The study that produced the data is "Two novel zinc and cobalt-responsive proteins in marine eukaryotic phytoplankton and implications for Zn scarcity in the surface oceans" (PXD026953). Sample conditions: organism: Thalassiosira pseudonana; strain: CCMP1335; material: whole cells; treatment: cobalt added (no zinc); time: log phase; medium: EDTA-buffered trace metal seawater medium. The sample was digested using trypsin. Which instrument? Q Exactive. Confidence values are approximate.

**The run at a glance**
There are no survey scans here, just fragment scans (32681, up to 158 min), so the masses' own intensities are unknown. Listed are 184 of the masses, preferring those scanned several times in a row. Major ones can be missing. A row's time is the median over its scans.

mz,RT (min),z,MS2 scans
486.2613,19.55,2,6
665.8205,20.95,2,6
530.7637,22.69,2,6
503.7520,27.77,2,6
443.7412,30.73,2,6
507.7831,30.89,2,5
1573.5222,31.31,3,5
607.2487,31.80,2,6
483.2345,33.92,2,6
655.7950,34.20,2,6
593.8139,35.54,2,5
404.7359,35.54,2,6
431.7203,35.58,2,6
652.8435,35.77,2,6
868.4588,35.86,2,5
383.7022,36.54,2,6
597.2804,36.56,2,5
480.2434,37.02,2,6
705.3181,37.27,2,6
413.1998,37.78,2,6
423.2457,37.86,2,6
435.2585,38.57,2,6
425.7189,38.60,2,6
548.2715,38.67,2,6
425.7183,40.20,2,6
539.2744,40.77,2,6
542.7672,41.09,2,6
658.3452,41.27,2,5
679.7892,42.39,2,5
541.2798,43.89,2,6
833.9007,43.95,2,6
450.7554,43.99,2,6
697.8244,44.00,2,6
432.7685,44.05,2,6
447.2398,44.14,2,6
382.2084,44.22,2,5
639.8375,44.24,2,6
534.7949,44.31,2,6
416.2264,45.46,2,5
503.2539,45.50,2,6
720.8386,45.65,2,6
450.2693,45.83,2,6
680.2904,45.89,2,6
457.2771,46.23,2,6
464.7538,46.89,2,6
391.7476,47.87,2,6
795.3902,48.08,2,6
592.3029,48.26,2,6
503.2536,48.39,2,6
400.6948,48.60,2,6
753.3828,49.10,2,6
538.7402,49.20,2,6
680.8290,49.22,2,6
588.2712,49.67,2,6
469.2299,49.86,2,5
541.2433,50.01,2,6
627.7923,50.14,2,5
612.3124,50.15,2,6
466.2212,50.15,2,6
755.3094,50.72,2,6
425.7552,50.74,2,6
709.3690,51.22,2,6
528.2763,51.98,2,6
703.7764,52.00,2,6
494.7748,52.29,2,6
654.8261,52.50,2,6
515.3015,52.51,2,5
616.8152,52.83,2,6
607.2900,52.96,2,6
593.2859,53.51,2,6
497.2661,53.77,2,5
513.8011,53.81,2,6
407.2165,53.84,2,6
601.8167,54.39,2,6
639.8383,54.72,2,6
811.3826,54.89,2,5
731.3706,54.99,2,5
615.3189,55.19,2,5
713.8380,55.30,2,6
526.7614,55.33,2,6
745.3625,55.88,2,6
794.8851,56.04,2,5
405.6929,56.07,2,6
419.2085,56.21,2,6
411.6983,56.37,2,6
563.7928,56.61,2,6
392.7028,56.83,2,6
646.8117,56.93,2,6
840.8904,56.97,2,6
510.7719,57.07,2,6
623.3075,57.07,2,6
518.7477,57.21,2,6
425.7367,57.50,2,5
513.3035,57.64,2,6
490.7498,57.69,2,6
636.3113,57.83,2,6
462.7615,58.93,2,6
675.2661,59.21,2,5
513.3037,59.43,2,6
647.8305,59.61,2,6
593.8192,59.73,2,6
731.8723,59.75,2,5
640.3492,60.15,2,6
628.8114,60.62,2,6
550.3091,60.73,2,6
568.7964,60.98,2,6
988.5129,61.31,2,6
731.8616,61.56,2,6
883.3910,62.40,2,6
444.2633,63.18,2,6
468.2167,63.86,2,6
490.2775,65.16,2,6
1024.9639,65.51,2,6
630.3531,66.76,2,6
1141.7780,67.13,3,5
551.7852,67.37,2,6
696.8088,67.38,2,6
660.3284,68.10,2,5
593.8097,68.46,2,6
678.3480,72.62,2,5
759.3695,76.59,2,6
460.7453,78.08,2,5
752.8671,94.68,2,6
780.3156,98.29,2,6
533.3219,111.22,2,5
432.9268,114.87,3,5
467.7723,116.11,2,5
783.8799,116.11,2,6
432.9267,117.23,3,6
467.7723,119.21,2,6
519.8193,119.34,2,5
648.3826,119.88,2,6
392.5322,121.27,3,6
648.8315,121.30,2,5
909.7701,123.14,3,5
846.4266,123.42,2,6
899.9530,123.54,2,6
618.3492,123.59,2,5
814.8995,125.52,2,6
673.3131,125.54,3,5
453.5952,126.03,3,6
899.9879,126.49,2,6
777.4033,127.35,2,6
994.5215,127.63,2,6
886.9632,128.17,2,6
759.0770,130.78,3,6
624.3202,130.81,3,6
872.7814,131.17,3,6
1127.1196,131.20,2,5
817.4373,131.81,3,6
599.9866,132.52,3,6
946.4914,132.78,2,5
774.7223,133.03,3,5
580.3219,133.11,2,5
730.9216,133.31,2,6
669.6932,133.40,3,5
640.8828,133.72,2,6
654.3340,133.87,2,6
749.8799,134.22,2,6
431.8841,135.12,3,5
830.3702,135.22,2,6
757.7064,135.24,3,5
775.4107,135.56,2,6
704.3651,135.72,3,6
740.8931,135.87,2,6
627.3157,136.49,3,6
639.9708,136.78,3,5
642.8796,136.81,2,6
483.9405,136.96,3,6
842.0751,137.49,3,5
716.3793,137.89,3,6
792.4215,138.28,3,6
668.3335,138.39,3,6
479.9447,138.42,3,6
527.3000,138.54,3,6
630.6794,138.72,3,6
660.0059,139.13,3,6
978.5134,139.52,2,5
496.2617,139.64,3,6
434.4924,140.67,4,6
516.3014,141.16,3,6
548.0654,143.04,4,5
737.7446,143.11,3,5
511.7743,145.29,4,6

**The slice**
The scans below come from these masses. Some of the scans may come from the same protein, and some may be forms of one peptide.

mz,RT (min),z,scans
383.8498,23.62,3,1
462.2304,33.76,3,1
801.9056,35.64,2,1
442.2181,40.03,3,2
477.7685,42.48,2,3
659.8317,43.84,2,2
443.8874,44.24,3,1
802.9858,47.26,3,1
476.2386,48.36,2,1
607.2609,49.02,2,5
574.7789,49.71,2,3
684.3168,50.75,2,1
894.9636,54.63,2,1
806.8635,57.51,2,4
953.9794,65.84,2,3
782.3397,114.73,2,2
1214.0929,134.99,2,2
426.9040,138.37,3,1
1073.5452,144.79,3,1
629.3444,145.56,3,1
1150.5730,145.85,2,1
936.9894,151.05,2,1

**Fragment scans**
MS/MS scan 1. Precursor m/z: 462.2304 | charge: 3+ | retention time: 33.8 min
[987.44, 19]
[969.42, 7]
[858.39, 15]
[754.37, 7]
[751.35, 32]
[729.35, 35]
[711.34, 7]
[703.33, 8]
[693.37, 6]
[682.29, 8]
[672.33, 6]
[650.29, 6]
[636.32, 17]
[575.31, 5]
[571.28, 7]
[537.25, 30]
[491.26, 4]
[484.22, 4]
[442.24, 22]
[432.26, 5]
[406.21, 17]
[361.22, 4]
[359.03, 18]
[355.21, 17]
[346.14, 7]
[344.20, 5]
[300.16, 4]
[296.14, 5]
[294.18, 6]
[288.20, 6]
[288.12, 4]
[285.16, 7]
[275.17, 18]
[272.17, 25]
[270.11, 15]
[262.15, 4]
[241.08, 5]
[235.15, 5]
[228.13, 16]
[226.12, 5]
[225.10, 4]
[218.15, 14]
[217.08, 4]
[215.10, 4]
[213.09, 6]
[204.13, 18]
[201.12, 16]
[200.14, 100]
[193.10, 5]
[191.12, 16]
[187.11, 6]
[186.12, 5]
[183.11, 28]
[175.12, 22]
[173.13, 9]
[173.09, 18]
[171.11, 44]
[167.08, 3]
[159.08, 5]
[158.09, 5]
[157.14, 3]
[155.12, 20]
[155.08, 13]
Proposed peptide: NIGLEEGTESHAK [high]
Annotated peaks:
ion	m/z
a2	200.14
y2-NH3	201.12
y2	218.15
b2	228.13
EGT-H2O internal	270.11
b3	285.16
EGT internal	288.12
SHA internal	296.14
GLE internal	300.16
y3	355.21
y4	442.24
y5	571.28
y6	672.33
y7-H2O	711.34
y7	729.35
y8	858.39
y9-H2O	969.42
y9	987.44

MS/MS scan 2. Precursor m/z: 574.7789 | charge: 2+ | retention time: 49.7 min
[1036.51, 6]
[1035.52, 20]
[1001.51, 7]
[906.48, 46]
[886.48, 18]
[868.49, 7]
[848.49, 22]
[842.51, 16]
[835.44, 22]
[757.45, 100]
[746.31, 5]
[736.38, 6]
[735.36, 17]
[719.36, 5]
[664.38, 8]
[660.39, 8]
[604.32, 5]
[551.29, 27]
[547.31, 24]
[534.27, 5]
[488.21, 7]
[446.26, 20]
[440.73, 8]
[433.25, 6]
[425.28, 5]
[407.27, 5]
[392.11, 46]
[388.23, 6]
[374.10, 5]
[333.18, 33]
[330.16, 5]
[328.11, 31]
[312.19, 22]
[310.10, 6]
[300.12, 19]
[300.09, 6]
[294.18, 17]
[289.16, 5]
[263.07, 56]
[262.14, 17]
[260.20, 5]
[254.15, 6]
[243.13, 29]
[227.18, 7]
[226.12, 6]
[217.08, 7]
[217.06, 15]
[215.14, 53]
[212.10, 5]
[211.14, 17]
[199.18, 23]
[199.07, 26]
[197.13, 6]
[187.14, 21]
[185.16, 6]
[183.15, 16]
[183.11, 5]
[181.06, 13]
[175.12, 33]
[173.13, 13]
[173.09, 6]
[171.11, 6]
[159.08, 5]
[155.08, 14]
Proposed peptide: M(ox)DEPLTIADK [high]
Annotated peaks:
ion	m/z
b2-CH4SO	199.07
y2	262.14
b2	263.07
PLT-H2O internal	294.18
PLT internal	312.19
b3-CH4SO	328.11
y3	333.18
b3-H2O	374.10
b3	392.11
PLTI internal	425.28
y4	446.26
y5	547.31
y6	660.39
y7	757.45
y8-H2O	868.49
y8	886.48
y9	1001.51

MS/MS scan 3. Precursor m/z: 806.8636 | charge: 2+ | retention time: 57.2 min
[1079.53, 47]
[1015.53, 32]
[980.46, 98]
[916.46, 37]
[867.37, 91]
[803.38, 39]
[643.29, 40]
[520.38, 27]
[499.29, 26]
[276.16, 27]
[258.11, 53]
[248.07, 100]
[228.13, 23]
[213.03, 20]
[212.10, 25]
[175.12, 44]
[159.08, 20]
Proposed peptide: SC(cam)TGQVIM(ox)TDLDEK [fairly high]
Annotated peaks:
ion	m/z
TG internal	159.08
QV internal	228.13
b2	248.07
y2	276.16
y7-CH4SO	803.38
y7	867.37
y8-CH4SO	916.46
y8	980.46
y9-CH4SO	1015.53
y9	1079.53

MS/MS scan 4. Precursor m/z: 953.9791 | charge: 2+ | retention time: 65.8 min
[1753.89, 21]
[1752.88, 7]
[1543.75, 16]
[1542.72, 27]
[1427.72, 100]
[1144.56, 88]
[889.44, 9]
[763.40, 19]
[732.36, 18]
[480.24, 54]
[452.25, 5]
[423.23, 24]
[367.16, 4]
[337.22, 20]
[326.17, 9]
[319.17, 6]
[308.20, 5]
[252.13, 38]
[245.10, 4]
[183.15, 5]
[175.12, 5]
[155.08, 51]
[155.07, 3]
Proposed peptide: GPPIDPSVPVTDQVGEGSR [fairly high]
Annotated peaks:
ion	m/z
b2	155.08
y1	175.12
b3	252.13
PPI internal	308.20
y3	319.17
PID internal	326.17
PPID internal	423.23
a5	452.25
b5	480.24
y7	732.36
b8	763.40
y11	1144.56
y14	1427.72
y15	1542.72
y17	1752.88

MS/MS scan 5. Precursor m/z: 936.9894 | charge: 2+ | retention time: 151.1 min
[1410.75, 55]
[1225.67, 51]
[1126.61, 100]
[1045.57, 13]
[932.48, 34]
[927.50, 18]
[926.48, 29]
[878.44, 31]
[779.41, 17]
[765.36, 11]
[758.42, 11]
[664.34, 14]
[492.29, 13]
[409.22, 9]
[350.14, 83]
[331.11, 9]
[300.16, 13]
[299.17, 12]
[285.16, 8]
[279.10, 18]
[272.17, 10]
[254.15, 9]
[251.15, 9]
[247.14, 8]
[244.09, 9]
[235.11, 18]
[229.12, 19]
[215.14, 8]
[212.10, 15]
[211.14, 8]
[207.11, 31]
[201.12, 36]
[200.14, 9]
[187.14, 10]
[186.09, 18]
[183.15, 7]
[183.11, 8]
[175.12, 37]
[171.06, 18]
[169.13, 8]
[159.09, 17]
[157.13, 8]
Proposed peptide: AYDLGQVSLFTWAFVR [high]
Annotated peaks:
ion	m/z
imm W	159.09
y1	175.12
SL-H2O internal	183.11
GQ internal	186.09
SL internal	201.12
a2	207.11
DL internal	229.12
b2	235.11
FV internal	247.14
YD internal	279.10
GQV internal	285.16
LGQ internal	299.17
b3	350.14
y4	492.29
y7	926.48
y9	1126.61
y10	1225.67
y12	1410.75

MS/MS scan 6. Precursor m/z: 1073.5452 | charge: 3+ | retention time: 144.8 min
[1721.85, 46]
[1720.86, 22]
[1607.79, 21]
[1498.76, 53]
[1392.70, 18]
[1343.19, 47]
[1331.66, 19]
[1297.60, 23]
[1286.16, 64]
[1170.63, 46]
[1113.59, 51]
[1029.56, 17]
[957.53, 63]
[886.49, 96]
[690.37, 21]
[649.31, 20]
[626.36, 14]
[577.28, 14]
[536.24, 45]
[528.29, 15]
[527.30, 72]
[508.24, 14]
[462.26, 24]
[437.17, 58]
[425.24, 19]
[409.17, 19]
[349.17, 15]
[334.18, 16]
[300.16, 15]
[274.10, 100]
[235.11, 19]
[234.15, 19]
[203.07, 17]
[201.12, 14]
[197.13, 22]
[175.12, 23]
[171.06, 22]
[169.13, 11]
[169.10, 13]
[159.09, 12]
Proposed peptide: SDAYVITEDFRPVLNPAC(cam)GGVAPVIDLDSK [high]
Annotated peaks:
ion	m/z
PA internal	169.10
PV-CO internal	169.13
PV internal	197.13
b2	203.07
y2	234.15
AY internal	235.11
b3	274.10
AYV internal	334.18
y3	349.17
a4	409.17
PVID internal	425.24
b4	437.17
y4	462.26
a5	508.24
b5	536.24
y5	577.28
b6	649.31
y6	690.37
y8	886.49
y9	957.53
y12	1170.63
b11	1297.60
y15	1498.76
b15	1720.86
b15 iso1	1721.85

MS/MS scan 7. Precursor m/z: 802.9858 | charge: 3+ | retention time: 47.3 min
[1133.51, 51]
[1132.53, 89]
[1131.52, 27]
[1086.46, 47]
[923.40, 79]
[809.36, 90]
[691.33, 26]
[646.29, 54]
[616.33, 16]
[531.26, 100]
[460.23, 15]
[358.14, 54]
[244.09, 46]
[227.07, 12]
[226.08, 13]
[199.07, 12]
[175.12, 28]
Proposed peptide: EDANDANANQDYYNYDANGNR [fairly high]
Annotated peaks:
ion	m/z
y1	175.12
b2-H2O	227.07
QD internal	244.09
NQD internal	358.14
y4	460.23
y5	531.26
y6	646.29
y7	809.36
y8	923.40
y9	1086.46

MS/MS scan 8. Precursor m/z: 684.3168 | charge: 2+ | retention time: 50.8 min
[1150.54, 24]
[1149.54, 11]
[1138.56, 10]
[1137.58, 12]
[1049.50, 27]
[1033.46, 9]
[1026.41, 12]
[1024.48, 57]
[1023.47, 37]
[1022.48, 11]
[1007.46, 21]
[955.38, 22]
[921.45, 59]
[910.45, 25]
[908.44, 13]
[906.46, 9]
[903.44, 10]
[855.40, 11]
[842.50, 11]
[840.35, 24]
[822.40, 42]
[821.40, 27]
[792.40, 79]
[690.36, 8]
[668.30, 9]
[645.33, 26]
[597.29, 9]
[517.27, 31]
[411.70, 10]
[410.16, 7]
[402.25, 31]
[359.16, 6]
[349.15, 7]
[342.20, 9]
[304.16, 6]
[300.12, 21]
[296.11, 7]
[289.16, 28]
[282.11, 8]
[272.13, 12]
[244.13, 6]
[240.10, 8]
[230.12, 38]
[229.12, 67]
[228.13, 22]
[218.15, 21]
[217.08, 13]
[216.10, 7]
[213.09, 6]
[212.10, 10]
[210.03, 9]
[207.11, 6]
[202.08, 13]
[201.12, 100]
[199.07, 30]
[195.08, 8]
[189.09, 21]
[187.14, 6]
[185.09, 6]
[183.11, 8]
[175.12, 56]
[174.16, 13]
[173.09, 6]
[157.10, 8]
Proposed peptide: DTTQEFQDINR as its M+1 isotope [high]
Annotated peaks:
ion	m/z
y1	175.12
a2	189.09
b2-H2O	199.07
b2	217.08
y2-NH3	272.13
y2	289.16
b3-H2O	300.12
TQE internal	359.16
y3	402.25
y4	517.27
y5	645.33
y6	792.40
y7-H2O	903.44
y7	921.45
y8	1049.50
y9	1150.54

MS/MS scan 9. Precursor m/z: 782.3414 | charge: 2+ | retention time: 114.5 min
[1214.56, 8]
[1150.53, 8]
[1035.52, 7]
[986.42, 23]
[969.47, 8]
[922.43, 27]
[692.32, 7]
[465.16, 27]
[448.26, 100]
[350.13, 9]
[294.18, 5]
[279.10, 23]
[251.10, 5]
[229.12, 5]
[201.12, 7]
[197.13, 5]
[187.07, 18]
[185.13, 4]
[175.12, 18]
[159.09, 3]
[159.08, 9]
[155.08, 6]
Proposed peptide: DAYDIFM(ox)EDPGFK [high]
Annotated peaks:
ion	m/z
PG internal	155.08
a2	159.08
b2	187.07
DI-CO internal	201.12
DI internal	229.12
YD-CO internal	251.10
YD internal	279.10
y2	294.18
b3	350.13
y4	448.26
b4	465.16
y6	692.32
y8-CH4SO	922.43
y8	986.42
y9-CH4SO	1035.52

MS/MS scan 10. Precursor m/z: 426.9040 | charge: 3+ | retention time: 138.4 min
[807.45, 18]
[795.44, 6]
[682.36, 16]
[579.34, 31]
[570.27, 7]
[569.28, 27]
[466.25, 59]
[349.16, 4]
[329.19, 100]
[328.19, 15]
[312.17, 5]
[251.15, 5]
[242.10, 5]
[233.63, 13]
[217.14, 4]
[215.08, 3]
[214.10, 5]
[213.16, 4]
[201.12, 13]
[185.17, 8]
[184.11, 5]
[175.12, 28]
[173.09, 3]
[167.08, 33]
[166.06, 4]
Proposed peptide: QMIVDIIHPGR [high]
Annotated peaks:
ion	m/z
y1	175.12
IV-CO internal	185.17
IV internal	213.16
y4++	233.63
b2-H2O	242.10
IH internal	251.15
y3-NH3	312.17
IVD internal	328.19
y3	329.19
y4	466.25
b5-H2O	569.28
y5	579.34
b6-H2O	682.36
b7-H2O	795.44
y7	807.45

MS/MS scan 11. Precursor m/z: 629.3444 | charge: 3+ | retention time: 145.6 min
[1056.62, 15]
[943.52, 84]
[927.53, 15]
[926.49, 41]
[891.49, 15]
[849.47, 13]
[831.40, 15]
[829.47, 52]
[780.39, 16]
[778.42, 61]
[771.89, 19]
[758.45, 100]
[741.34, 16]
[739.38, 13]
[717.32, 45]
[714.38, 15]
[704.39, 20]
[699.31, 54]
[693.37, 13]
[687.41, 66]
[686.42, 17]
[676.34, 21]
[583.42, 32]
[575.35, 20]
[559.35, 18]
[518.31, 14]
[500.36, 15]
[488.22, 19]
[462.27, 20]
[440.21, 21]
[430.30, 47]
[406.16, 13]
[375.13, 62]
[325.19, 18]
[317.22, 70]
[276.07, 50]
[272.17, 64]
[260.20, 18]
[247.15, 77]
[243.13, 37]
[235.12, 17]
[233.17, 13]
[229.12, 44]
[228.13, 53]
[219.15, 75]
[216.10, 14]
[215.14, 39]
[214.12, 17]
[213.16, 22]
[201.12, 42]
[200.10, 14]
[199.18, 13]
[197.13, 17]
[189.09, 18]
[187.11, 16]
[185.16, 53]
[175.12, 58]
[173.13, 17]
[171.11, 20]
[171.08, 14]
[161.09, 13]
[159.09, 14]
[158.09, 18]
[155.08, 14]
Proposed peptide: C(cam)DVIATGIINAAQEIGIK [fairly high]
Annotated peaks:
ion	m/z
y2	260.20
b2	276.07
y3	317.22
b3	375.13
y4	430.30
b4	488.22
y5	559.35
y6	687.41
b7-H2O	699.31
b7	717.32
y7	758.45
y8	829.47
y9-NH3	926.49
y9	943.52
y10	1056.62

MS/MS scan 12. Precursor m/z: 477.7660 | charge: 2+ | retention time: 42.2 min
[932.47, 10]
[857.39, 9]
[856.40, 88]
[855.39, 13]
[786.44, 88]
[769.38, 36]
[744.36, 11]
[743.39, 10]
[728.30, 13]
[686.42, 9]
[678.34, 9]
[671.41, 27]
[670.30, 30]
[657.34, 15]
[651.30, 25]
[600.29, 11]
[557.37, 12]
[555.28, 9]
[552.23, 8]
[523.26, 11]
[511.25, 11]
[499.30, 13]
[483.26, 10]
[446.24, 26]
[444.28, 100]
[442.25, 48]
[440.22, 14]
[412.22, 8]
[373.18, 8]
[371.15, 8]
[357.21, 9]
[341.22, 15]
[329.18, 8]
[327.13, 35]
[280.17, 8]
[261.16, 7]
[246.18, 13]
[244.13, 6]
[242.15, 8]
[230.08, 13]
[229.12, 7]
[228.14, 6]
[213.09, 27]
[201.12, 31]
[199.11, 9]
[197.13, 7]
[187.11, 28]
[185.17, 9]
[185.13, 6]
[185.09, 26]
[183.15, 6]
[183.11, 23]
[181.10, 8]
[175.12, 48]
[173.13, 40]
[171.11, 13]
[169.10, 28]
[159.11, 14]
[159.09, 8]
Proposed peptide: APDNLPTVK [high]
Annotated peaks:
ion	m/z
b2	169.10
y2	246.18
PDN internal	327.13
PDNL internal	440.22
y8++	442.25
y4	444.28
a5	483.26
b5	511.25
y5	557.37
y6	671.41
y7	786.44

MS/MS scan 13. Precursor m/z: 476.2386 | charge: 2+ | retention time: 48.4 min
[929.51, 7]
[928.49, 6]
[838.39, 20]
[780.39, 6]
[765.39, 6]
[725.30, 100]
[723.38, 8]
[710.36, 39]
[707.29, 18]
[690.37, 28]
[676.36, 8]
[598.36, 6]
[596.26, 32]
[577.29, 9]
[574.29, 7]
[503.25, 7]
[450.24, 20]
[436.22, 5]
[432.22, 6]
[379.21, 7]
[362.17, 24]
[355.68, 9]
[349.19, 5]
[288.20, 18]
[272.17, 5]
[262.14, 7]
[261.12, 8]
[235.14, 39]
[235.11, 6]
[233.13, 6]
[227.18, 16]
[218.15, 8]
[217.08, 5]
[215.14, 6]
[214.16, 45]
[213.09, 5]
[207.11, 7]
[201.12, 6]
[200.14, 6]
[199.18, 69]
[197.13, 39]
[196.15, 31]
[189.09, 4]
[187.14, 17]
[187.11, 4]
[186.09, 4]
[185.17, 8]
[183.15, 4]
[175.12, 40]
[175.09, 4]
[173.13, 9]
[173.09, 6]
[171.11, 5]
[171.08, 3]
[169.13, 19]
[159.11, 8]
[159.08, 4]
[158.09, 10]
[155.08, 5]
Proposed peptide: LIEGC(cam)GFR [high]
Annotated peaks:
ion	m/z
y1-NH3	158.09
y1	175.12
a2	199.18
b2	227.18
y3	379.21
y5	596.26
y6-H2O	707.29
y6	725.30
y7	838.39

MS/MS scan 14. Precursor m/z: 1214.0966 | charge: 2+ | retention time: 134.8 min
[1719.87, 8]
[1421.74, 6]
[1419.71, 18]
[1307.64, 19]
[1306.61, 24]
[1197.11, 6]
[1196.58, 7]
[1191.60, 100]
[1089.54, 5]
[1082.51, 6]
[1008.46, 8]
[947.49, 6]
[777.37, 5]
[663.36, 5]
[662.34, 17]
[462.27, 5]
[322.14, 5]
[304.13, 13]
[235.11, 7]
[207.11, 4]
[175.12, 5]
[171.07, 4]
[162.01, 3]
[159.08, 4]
Proposed peptide: YASVSAESNVLDPFGLDAESVTR [fairly high]
Annotated peaks:
ion	m/z
AS internal	159.08
y1	175.12
a2	207.11
b2	235.11
b3-H2O	304.13
b3	322.14
y4	462.27
y6	662.34
y7	777.37
y9	947.49
b10	1008.46
y11	1191.60
y12	1306.61
y13	1419.71
y16	1719.87

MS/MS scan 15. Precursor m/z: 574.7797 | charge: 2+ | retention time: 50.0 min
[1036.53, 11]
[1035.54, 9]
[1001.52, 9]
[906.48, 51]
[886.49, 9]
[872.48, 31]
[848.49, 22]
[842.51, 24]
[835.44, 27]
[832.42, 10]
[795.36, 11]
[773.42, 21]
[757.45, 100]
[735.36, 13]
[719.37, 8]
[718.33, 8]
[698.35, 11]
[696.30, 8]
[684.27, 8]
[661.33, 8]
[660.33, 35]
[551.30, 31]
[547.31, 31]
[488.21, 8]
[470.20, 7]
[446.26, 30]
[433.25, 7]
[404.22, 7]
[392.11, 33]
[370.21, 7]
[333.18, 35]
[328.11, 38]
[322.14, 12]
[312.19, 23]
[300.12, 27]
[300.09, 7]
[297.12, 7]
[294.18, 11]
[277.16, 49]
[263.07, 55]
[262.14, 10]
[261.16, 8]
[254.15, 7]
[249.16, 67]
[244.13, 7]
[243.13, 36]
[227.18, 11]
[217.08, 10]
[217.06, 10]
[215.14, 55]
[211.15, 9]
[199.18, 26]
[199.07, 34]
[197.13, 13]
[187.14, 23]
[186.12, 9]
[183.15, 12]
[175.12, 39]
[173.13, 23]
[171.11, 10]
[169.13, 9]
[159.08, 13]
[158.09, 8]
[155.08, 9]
Same precursor as scan 2 and at about the same time. Recurring here: scan 2's b3, y2, y3, y4, y5, y7, y8 and y9.
Proposed peptide: M(ox)DEPLTIADK [high]
Annotated peaks:
ion	m/z
b2-CH4SO	199.07
y2-H2O	244.13
y2	262.14
b2	263.07
PLT-H2O internal	294.18
PLT internal	312.19
b3-CH4SO	328.11
y3	333.18
b3	392.11
y4	446.26
y5	547.31
y7	757.45
y8	886.49
y9	1001.52

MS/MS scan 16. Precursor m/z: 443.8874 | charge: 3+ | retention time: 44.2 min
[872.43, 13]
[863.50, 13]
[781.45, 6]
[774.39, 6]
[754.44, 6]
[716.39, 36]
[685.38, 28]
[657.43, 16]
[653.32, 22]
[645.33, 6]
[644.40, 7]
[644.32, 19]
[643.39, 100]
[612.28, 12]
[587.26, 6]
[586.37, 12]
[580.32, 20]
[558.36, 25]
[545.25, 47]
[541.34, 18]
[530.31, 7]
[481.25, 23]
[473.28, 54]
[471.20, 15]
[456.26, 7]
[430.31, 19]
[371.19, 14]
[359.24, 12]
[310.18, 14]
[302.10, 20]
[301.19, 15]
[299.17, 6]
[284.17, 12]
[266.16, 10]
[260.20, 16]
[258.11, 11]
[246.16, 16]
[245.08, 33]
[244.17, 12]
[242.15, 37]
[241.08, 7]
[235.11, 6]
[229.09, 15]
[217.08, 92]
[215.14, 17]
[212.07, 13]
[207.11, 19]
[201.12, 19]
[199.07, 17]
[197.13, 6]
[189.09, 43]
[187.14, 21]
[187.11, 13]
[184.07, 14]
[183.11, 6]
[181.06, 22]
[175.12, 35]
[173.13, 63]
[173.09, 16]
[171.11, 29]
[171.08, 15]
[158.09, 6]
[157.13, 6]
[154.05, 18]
Proposed peptide: SELQEVVGGM(ox)HK [high]
Annotated peaks:
ion	m/z
a2	189.09
b2-H2O	199.07
b2	217.08
y2-H2O	266.16
y2	284.17
ELQ internal	371.19
y4-NH3	471.20
y5-CH4SO	481.25
y5	545.25
y6-CH4SO	580.32
b5	587.26
y6	644.32
y8	872.43

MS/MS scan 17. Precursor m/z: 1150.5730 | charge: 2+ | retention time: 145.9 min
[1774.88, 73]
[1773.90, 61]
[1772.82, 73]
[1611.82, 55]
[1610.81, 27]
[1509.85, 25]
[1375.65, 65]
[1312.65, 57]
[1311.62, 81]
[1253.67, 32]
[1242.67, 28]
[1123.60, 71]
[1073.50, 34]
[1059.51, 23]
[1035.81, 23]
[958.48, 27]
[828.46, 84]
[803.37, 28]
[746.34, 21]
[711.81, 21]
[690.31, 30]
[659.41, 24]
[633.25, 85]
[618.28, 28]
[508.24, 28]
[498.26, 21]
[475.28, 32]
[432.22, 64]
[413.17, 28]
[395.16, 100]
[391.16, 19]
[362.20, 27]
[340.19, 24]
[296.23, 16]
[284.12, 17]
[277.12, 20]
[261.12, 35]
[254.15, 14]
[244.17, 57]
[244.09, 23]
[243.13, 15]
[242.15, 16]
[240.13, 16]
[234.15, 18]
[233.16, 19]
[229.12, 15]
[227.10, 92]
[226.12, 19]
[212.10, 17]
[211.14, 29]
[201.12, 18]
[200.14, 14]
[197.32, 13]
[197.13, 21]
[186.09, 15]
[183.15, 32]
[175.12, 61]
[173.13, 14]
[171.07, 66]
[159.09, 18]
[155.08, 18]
Proposed peptide: EGPEIYSDATISYVDAILGASK as its M+1 isotope [fairly high]
Annotated peaks:
ion	m/z
y2	234.15
LGA internal	242.15
b3	284.12
PEI internal	340.19
y4	362.20
b4-H2O	395.16
b4	413.17
y5	475.28
b5-H2O	508.24
y7	659.41
y11	1123.60
y16	1610.81
y16 iso1	1611.82
y17	1773.90

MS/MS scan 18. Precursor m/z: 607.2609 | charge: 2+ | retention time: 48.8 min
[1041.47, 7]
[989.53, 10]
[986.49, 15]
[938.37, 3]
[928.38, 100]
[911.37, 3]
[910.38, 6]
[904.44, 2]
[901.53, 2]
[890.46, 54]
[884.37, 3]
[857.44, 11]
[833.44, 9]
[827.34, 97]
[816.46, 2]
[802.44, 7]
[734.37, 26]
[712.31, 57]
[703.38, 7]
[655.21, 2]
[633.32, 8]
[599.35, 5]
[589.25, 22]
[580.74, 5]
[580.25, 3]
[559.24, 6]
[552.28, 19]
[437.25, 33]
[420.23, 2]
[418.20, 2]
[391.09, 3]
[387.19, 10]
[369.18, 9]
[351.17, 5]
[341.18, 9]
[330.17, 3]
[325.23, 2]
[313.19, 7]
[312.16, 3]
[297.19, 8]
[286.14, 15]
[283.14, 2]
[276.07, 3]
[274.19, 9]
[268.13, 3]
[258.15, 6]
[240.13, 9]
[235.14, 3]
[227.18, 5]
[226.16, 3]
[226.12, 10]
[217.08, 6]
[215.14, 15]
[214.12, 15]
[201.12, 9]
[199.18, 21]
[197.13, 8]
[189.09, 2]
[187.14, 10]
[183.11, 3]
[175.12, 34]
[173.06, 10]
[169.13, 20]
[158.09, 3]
Proposed peptide: GDLTDC(cam)DYVR [high]
Annotated peaks:
ion	m/z
y1-NH3	158.09
b2	173.06
y1	175.12
LT-CO internal	187.14
TD-CO internal	189.09
LT-H2O internal	197.13
LT internal	215.14
TD internal	217.08
a3	258.15
b3-H2O	268.13
y2	274.19
DC(cam) internal	276.07
b3	286.14
DLT-H2O internal	312.16
DLT internal	330.17
b4-H2O	369.18
b4	387.19
DC(cam)D internal	391.09
y3-NH3	420.23
y3	437.25
y4	552.28
y5	712.31
y6	827.34
y7-H2O	910.38
y7-NH3	911.37
y7	928.38
y8	1041.47

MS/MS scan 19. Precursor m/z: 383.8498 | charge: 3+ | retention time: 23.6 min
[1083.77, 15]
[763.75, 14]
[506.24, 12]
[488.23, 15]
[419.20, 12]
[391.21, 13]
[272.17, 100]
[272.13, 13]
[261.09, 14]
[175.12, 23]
Proposed peptide: RDFSQEDPR [high]
Annotated peaks:
ion	m/z
y1	175.12
b2	272.13
y2	272.17
a3	391.21
b3	419.20
b4-H2O	488.23
b4	506.24

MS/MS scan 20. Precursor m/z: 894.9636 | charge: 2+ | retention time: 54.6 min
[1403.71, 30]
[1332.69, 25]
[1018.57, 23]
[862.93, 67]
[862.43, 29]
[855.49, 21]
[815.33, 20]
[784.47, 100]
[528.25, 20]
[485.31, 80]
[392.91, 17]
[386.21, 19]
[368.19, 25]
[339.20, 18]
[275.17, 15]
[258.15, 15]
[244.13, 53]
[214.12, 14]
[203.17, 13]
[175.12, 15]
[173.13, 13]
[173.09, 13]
Proposed peptide: TAAAAAGEQYAPTTPLQK [high]
Annotated peaks:
ion	m/z
b2	173.09
AAA internal	214.12
b3	244.13
y2-NH3	258.15
y2	275.17
PLQ internal	339.20
b5-H2O	368.19
b5	386.21
y4	485.31
y7	784.47
y8	855.49
y9	1018.57
y12	1332.69
y13	1403.71

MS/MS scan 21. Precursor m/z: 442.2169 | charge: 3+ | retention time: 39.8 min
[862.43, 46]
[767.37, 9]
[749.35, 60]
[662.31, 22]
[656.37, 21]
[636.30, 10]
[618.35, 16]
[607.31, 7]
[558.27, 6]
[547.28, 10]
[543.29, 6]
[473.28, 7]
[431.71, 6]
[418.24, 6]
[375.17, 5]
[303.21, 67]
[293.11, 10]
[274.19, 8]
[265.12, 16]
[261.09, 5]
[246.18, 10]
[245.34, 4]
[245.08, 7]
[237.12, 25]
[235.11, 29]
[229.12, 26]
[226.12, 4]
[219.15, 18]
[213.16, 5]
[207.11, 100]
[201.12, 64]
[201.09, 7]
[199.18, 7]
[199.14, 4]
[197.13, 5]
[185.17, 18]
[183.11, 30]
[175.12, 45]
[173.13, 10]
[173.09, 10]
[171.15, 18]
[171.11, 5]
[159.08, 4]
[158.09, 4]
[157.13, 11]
Proposed peptide: AYEVLSDEDKR [high]
Annotated peaks:
ion	m/z
y1-NH3	158.09
LS-CO internal	173.13
y1	175.12
LS-H2O internal	183.11
VL-CO internal	185.17
LS internal	201.12
a2	207.11
VL internal	213.16
EV internal	229.12
b2	235.11
DE internal	245.08
YE-CO internal	265.12
YE internal	293.11
y2	303.21
y6++	375.17
y3	418.24
y7++	431.71
y4	547.28
y5	662.31
y6	749.35
y7	862.43

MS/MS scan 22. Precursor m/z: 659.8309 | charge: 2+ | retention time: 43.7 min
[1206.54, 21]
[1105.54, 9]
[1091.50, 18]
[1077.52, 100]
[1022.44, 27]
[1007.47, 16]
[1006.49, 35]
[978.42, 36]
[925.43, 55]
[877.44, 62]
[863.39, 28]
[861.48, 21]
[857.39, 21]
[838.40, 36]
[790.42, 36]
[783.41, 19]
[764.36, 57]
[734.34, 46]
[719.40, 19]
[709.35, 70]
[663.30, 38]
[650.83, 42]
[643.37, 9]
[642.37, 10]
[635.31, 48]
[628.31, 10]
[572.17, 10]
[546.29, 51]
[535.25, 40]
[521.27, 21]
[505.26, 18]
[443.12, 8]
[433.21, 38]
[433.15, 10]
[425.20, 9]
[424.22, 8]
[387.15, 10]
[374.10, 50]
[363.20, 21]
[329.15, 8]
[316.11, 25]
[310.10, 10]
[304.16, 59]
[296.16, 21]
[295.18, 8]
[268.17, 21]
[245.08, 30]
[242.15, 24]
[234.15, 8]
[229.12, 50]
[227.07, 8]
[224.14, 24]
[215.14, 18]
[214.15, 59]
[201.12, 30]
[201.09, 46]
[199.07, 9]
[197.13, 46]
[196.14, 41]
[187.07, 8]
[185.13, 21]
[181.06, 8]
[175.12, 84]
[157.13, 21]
Proposed peptide: QLAELENSTSAR [high]
Annotated peaks:
ion	m/z
y1	175.12
a2	214.15
b2-H2O	224.14
b2	242.15
b3-H2O	295.18
b3-NH3	296.16
b4-H2O	424.22
b4-NH3	425.20
y5	521.27
y6	635.31
precursor-H2O++	650.83
y7	764.36
y8	877.44
y9	1006.49
y10	1077.52
Apparently also in the isolation window: EDM(ox)SEYLEER (2+), giving b2 245.08, y2 304.16, y3 433.21, y4 546.29, y5 709.35, y6 838.40, y7 925.43

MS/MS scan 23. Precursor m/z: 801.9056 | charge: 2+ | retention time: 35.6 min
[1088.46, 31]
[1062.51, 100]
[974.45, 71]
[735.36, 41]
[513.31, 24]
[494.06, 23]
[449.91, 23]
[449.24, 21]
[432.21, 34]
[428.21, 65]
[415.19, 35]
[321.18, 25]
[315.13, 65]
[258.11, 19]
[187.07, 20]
Proposed peptide: IGEQLAQQTNAQSSK [fairly high]
Annotated peaks:
ion	m/z
GE internal	187.07
EQ internal	258.11
GEQ internal	315.13
y3	321.18
b4	428.21
y8++	432.21
y4	449.24
y7	735.36
y9-NH3	974.45
y10	1062.51

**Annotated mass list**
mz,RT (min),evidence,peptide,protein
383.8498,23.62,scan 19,RDFSQEDPR,SCS1
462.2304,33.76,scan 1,NIGLEEGTESHAK,SCS1
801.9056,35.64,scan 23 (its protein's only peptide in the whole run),IGEQLAQQTNAQSSK,Methyltransferase type 11 domain-containing protein (B8BU16) (rests on one peptide)
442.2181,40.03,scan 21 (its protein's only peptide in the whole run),AYEVLSDEDKR,Uncharacterized protein (B8BRA2) (rests on one peptide)
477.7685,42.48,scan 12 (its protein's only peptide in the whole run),APDNLPTVK,Uncharacterized protein (B8BUT8) (rests on one peptide)
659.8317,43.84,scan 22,QLAELENSTSAR,Uncharacterized protein (B8BR59)
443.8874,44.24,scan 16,SELQEVVGGM(ox)HK,RS24
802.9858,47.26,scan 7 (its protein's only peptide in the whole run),EDANDANANQDYYNYDANGNR,Uncharacterized protein (B8C3T7) (rests on one peptide)
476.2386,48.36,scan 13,LIEGC(cam)GFR,SCS1
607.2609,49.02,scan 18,GDLTDC(cam)DYVR,SSD domain-containing protein (B8BTM9)
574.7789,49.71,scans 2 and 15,M(ox)DEPLTIADK,Uncharacterized protein (B8BR59)
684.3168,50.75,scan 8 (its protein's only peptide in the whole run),DTTQEFQDINR as its M+1 isotope,Uncharacterized protein (B8BRA2) (rests on one peptide)
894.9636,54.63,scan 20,TAAAAAGEQYAPTTPLQK,Uncharacterized protein (B8BR59)
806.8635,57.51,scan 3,SC(cam)TGQVIM(ox)TDLDEK,SSD domain-containing protein (B8BTM9)
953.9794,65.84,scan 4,GPPIDPSVPVTDQVGEGSR,Uncharacterized protein (B8C0D8)
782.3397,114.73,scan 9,DAYDIFM(ox)EDPGFK,SSD domain-containing protein (B8BTM9)
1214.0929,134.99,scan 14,YASVSAESNVLDPFGLDAESVTR,SSD domain-containing protein (B8BTM9)
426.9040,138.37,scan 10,QMIVDIIHPGR,RS24
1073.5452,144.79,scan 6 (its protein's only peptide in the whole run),SDAYVITEDFRPVLNPAC(cam)GGVAPVIDLDSK,UTP--glucose-1-phosphate uridylyltransferase (B8C141) (rests on one peptide)
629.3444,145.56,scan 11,C(cam)DVIATGIINAAQEIGIK,SCS1
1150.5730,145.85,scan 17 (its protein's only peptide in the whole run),EGPEIYSDATISYVDAILGASK as its M+1 isotope,Uncharacterized protein (B8BRA2) (rests on one peptide)
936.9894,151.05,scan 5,AYDLGQVSLFTWAFVR,Uncharacterized protein (B8C0D8)

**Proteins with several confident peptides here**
- Scans 1, 11, 13 and 19: 4 peptides of Succinate--CoA ligase [ADP-forming] subunit beta, mitochondrial (SCS1, B8BS06, Thalassiosira pseudonana). These scans cover residues 178-190, 247-255, 339-356 and 374-381 of its 419 residues.
- Scans 2, 15, 20 and 22: 3 peptides of Uncharacterized protein (THAPSDRAFT_1512, B8BR59, Thalassiosira pseudonana). These scans cover residues 84-101, 175-184 and 223-234 of its 265 residues.
- Scans 3, 9, 14 and 18: 4 peptides of SSD domain-containing protein (THAPSDRAFT_21161, B8BTM9, Thalassiosira pseudonana). These scans cover residues 230-242, 825-834, 889-911 and 931-944 of its 1118 residues.
- Scans 4 and 5: 2 peptides of Uncharacterized protein (THAPSDRAFT_4819, B8C0D8, Thalassiosira pseudonana). These scans cover residues 2-20 and 183-198 of its 390 residues.
- Scans 8, 17 and 21: 3 peptides of Uncharacterized protein (THAPSDRAFT_268061, B8BRA2, Thalassiosira pseudonana). These scans cover residues 102-123 and 350-371 of its 452 residues.
- Scans 10 and 16: 2 peptides of RS24, ribosomal protein 24 40S small ribosomal subunit (RS24, B8C5V1, Thalassiosira pseudonana). These scans cover residues 23-33 and 39-50 of its 137 residues.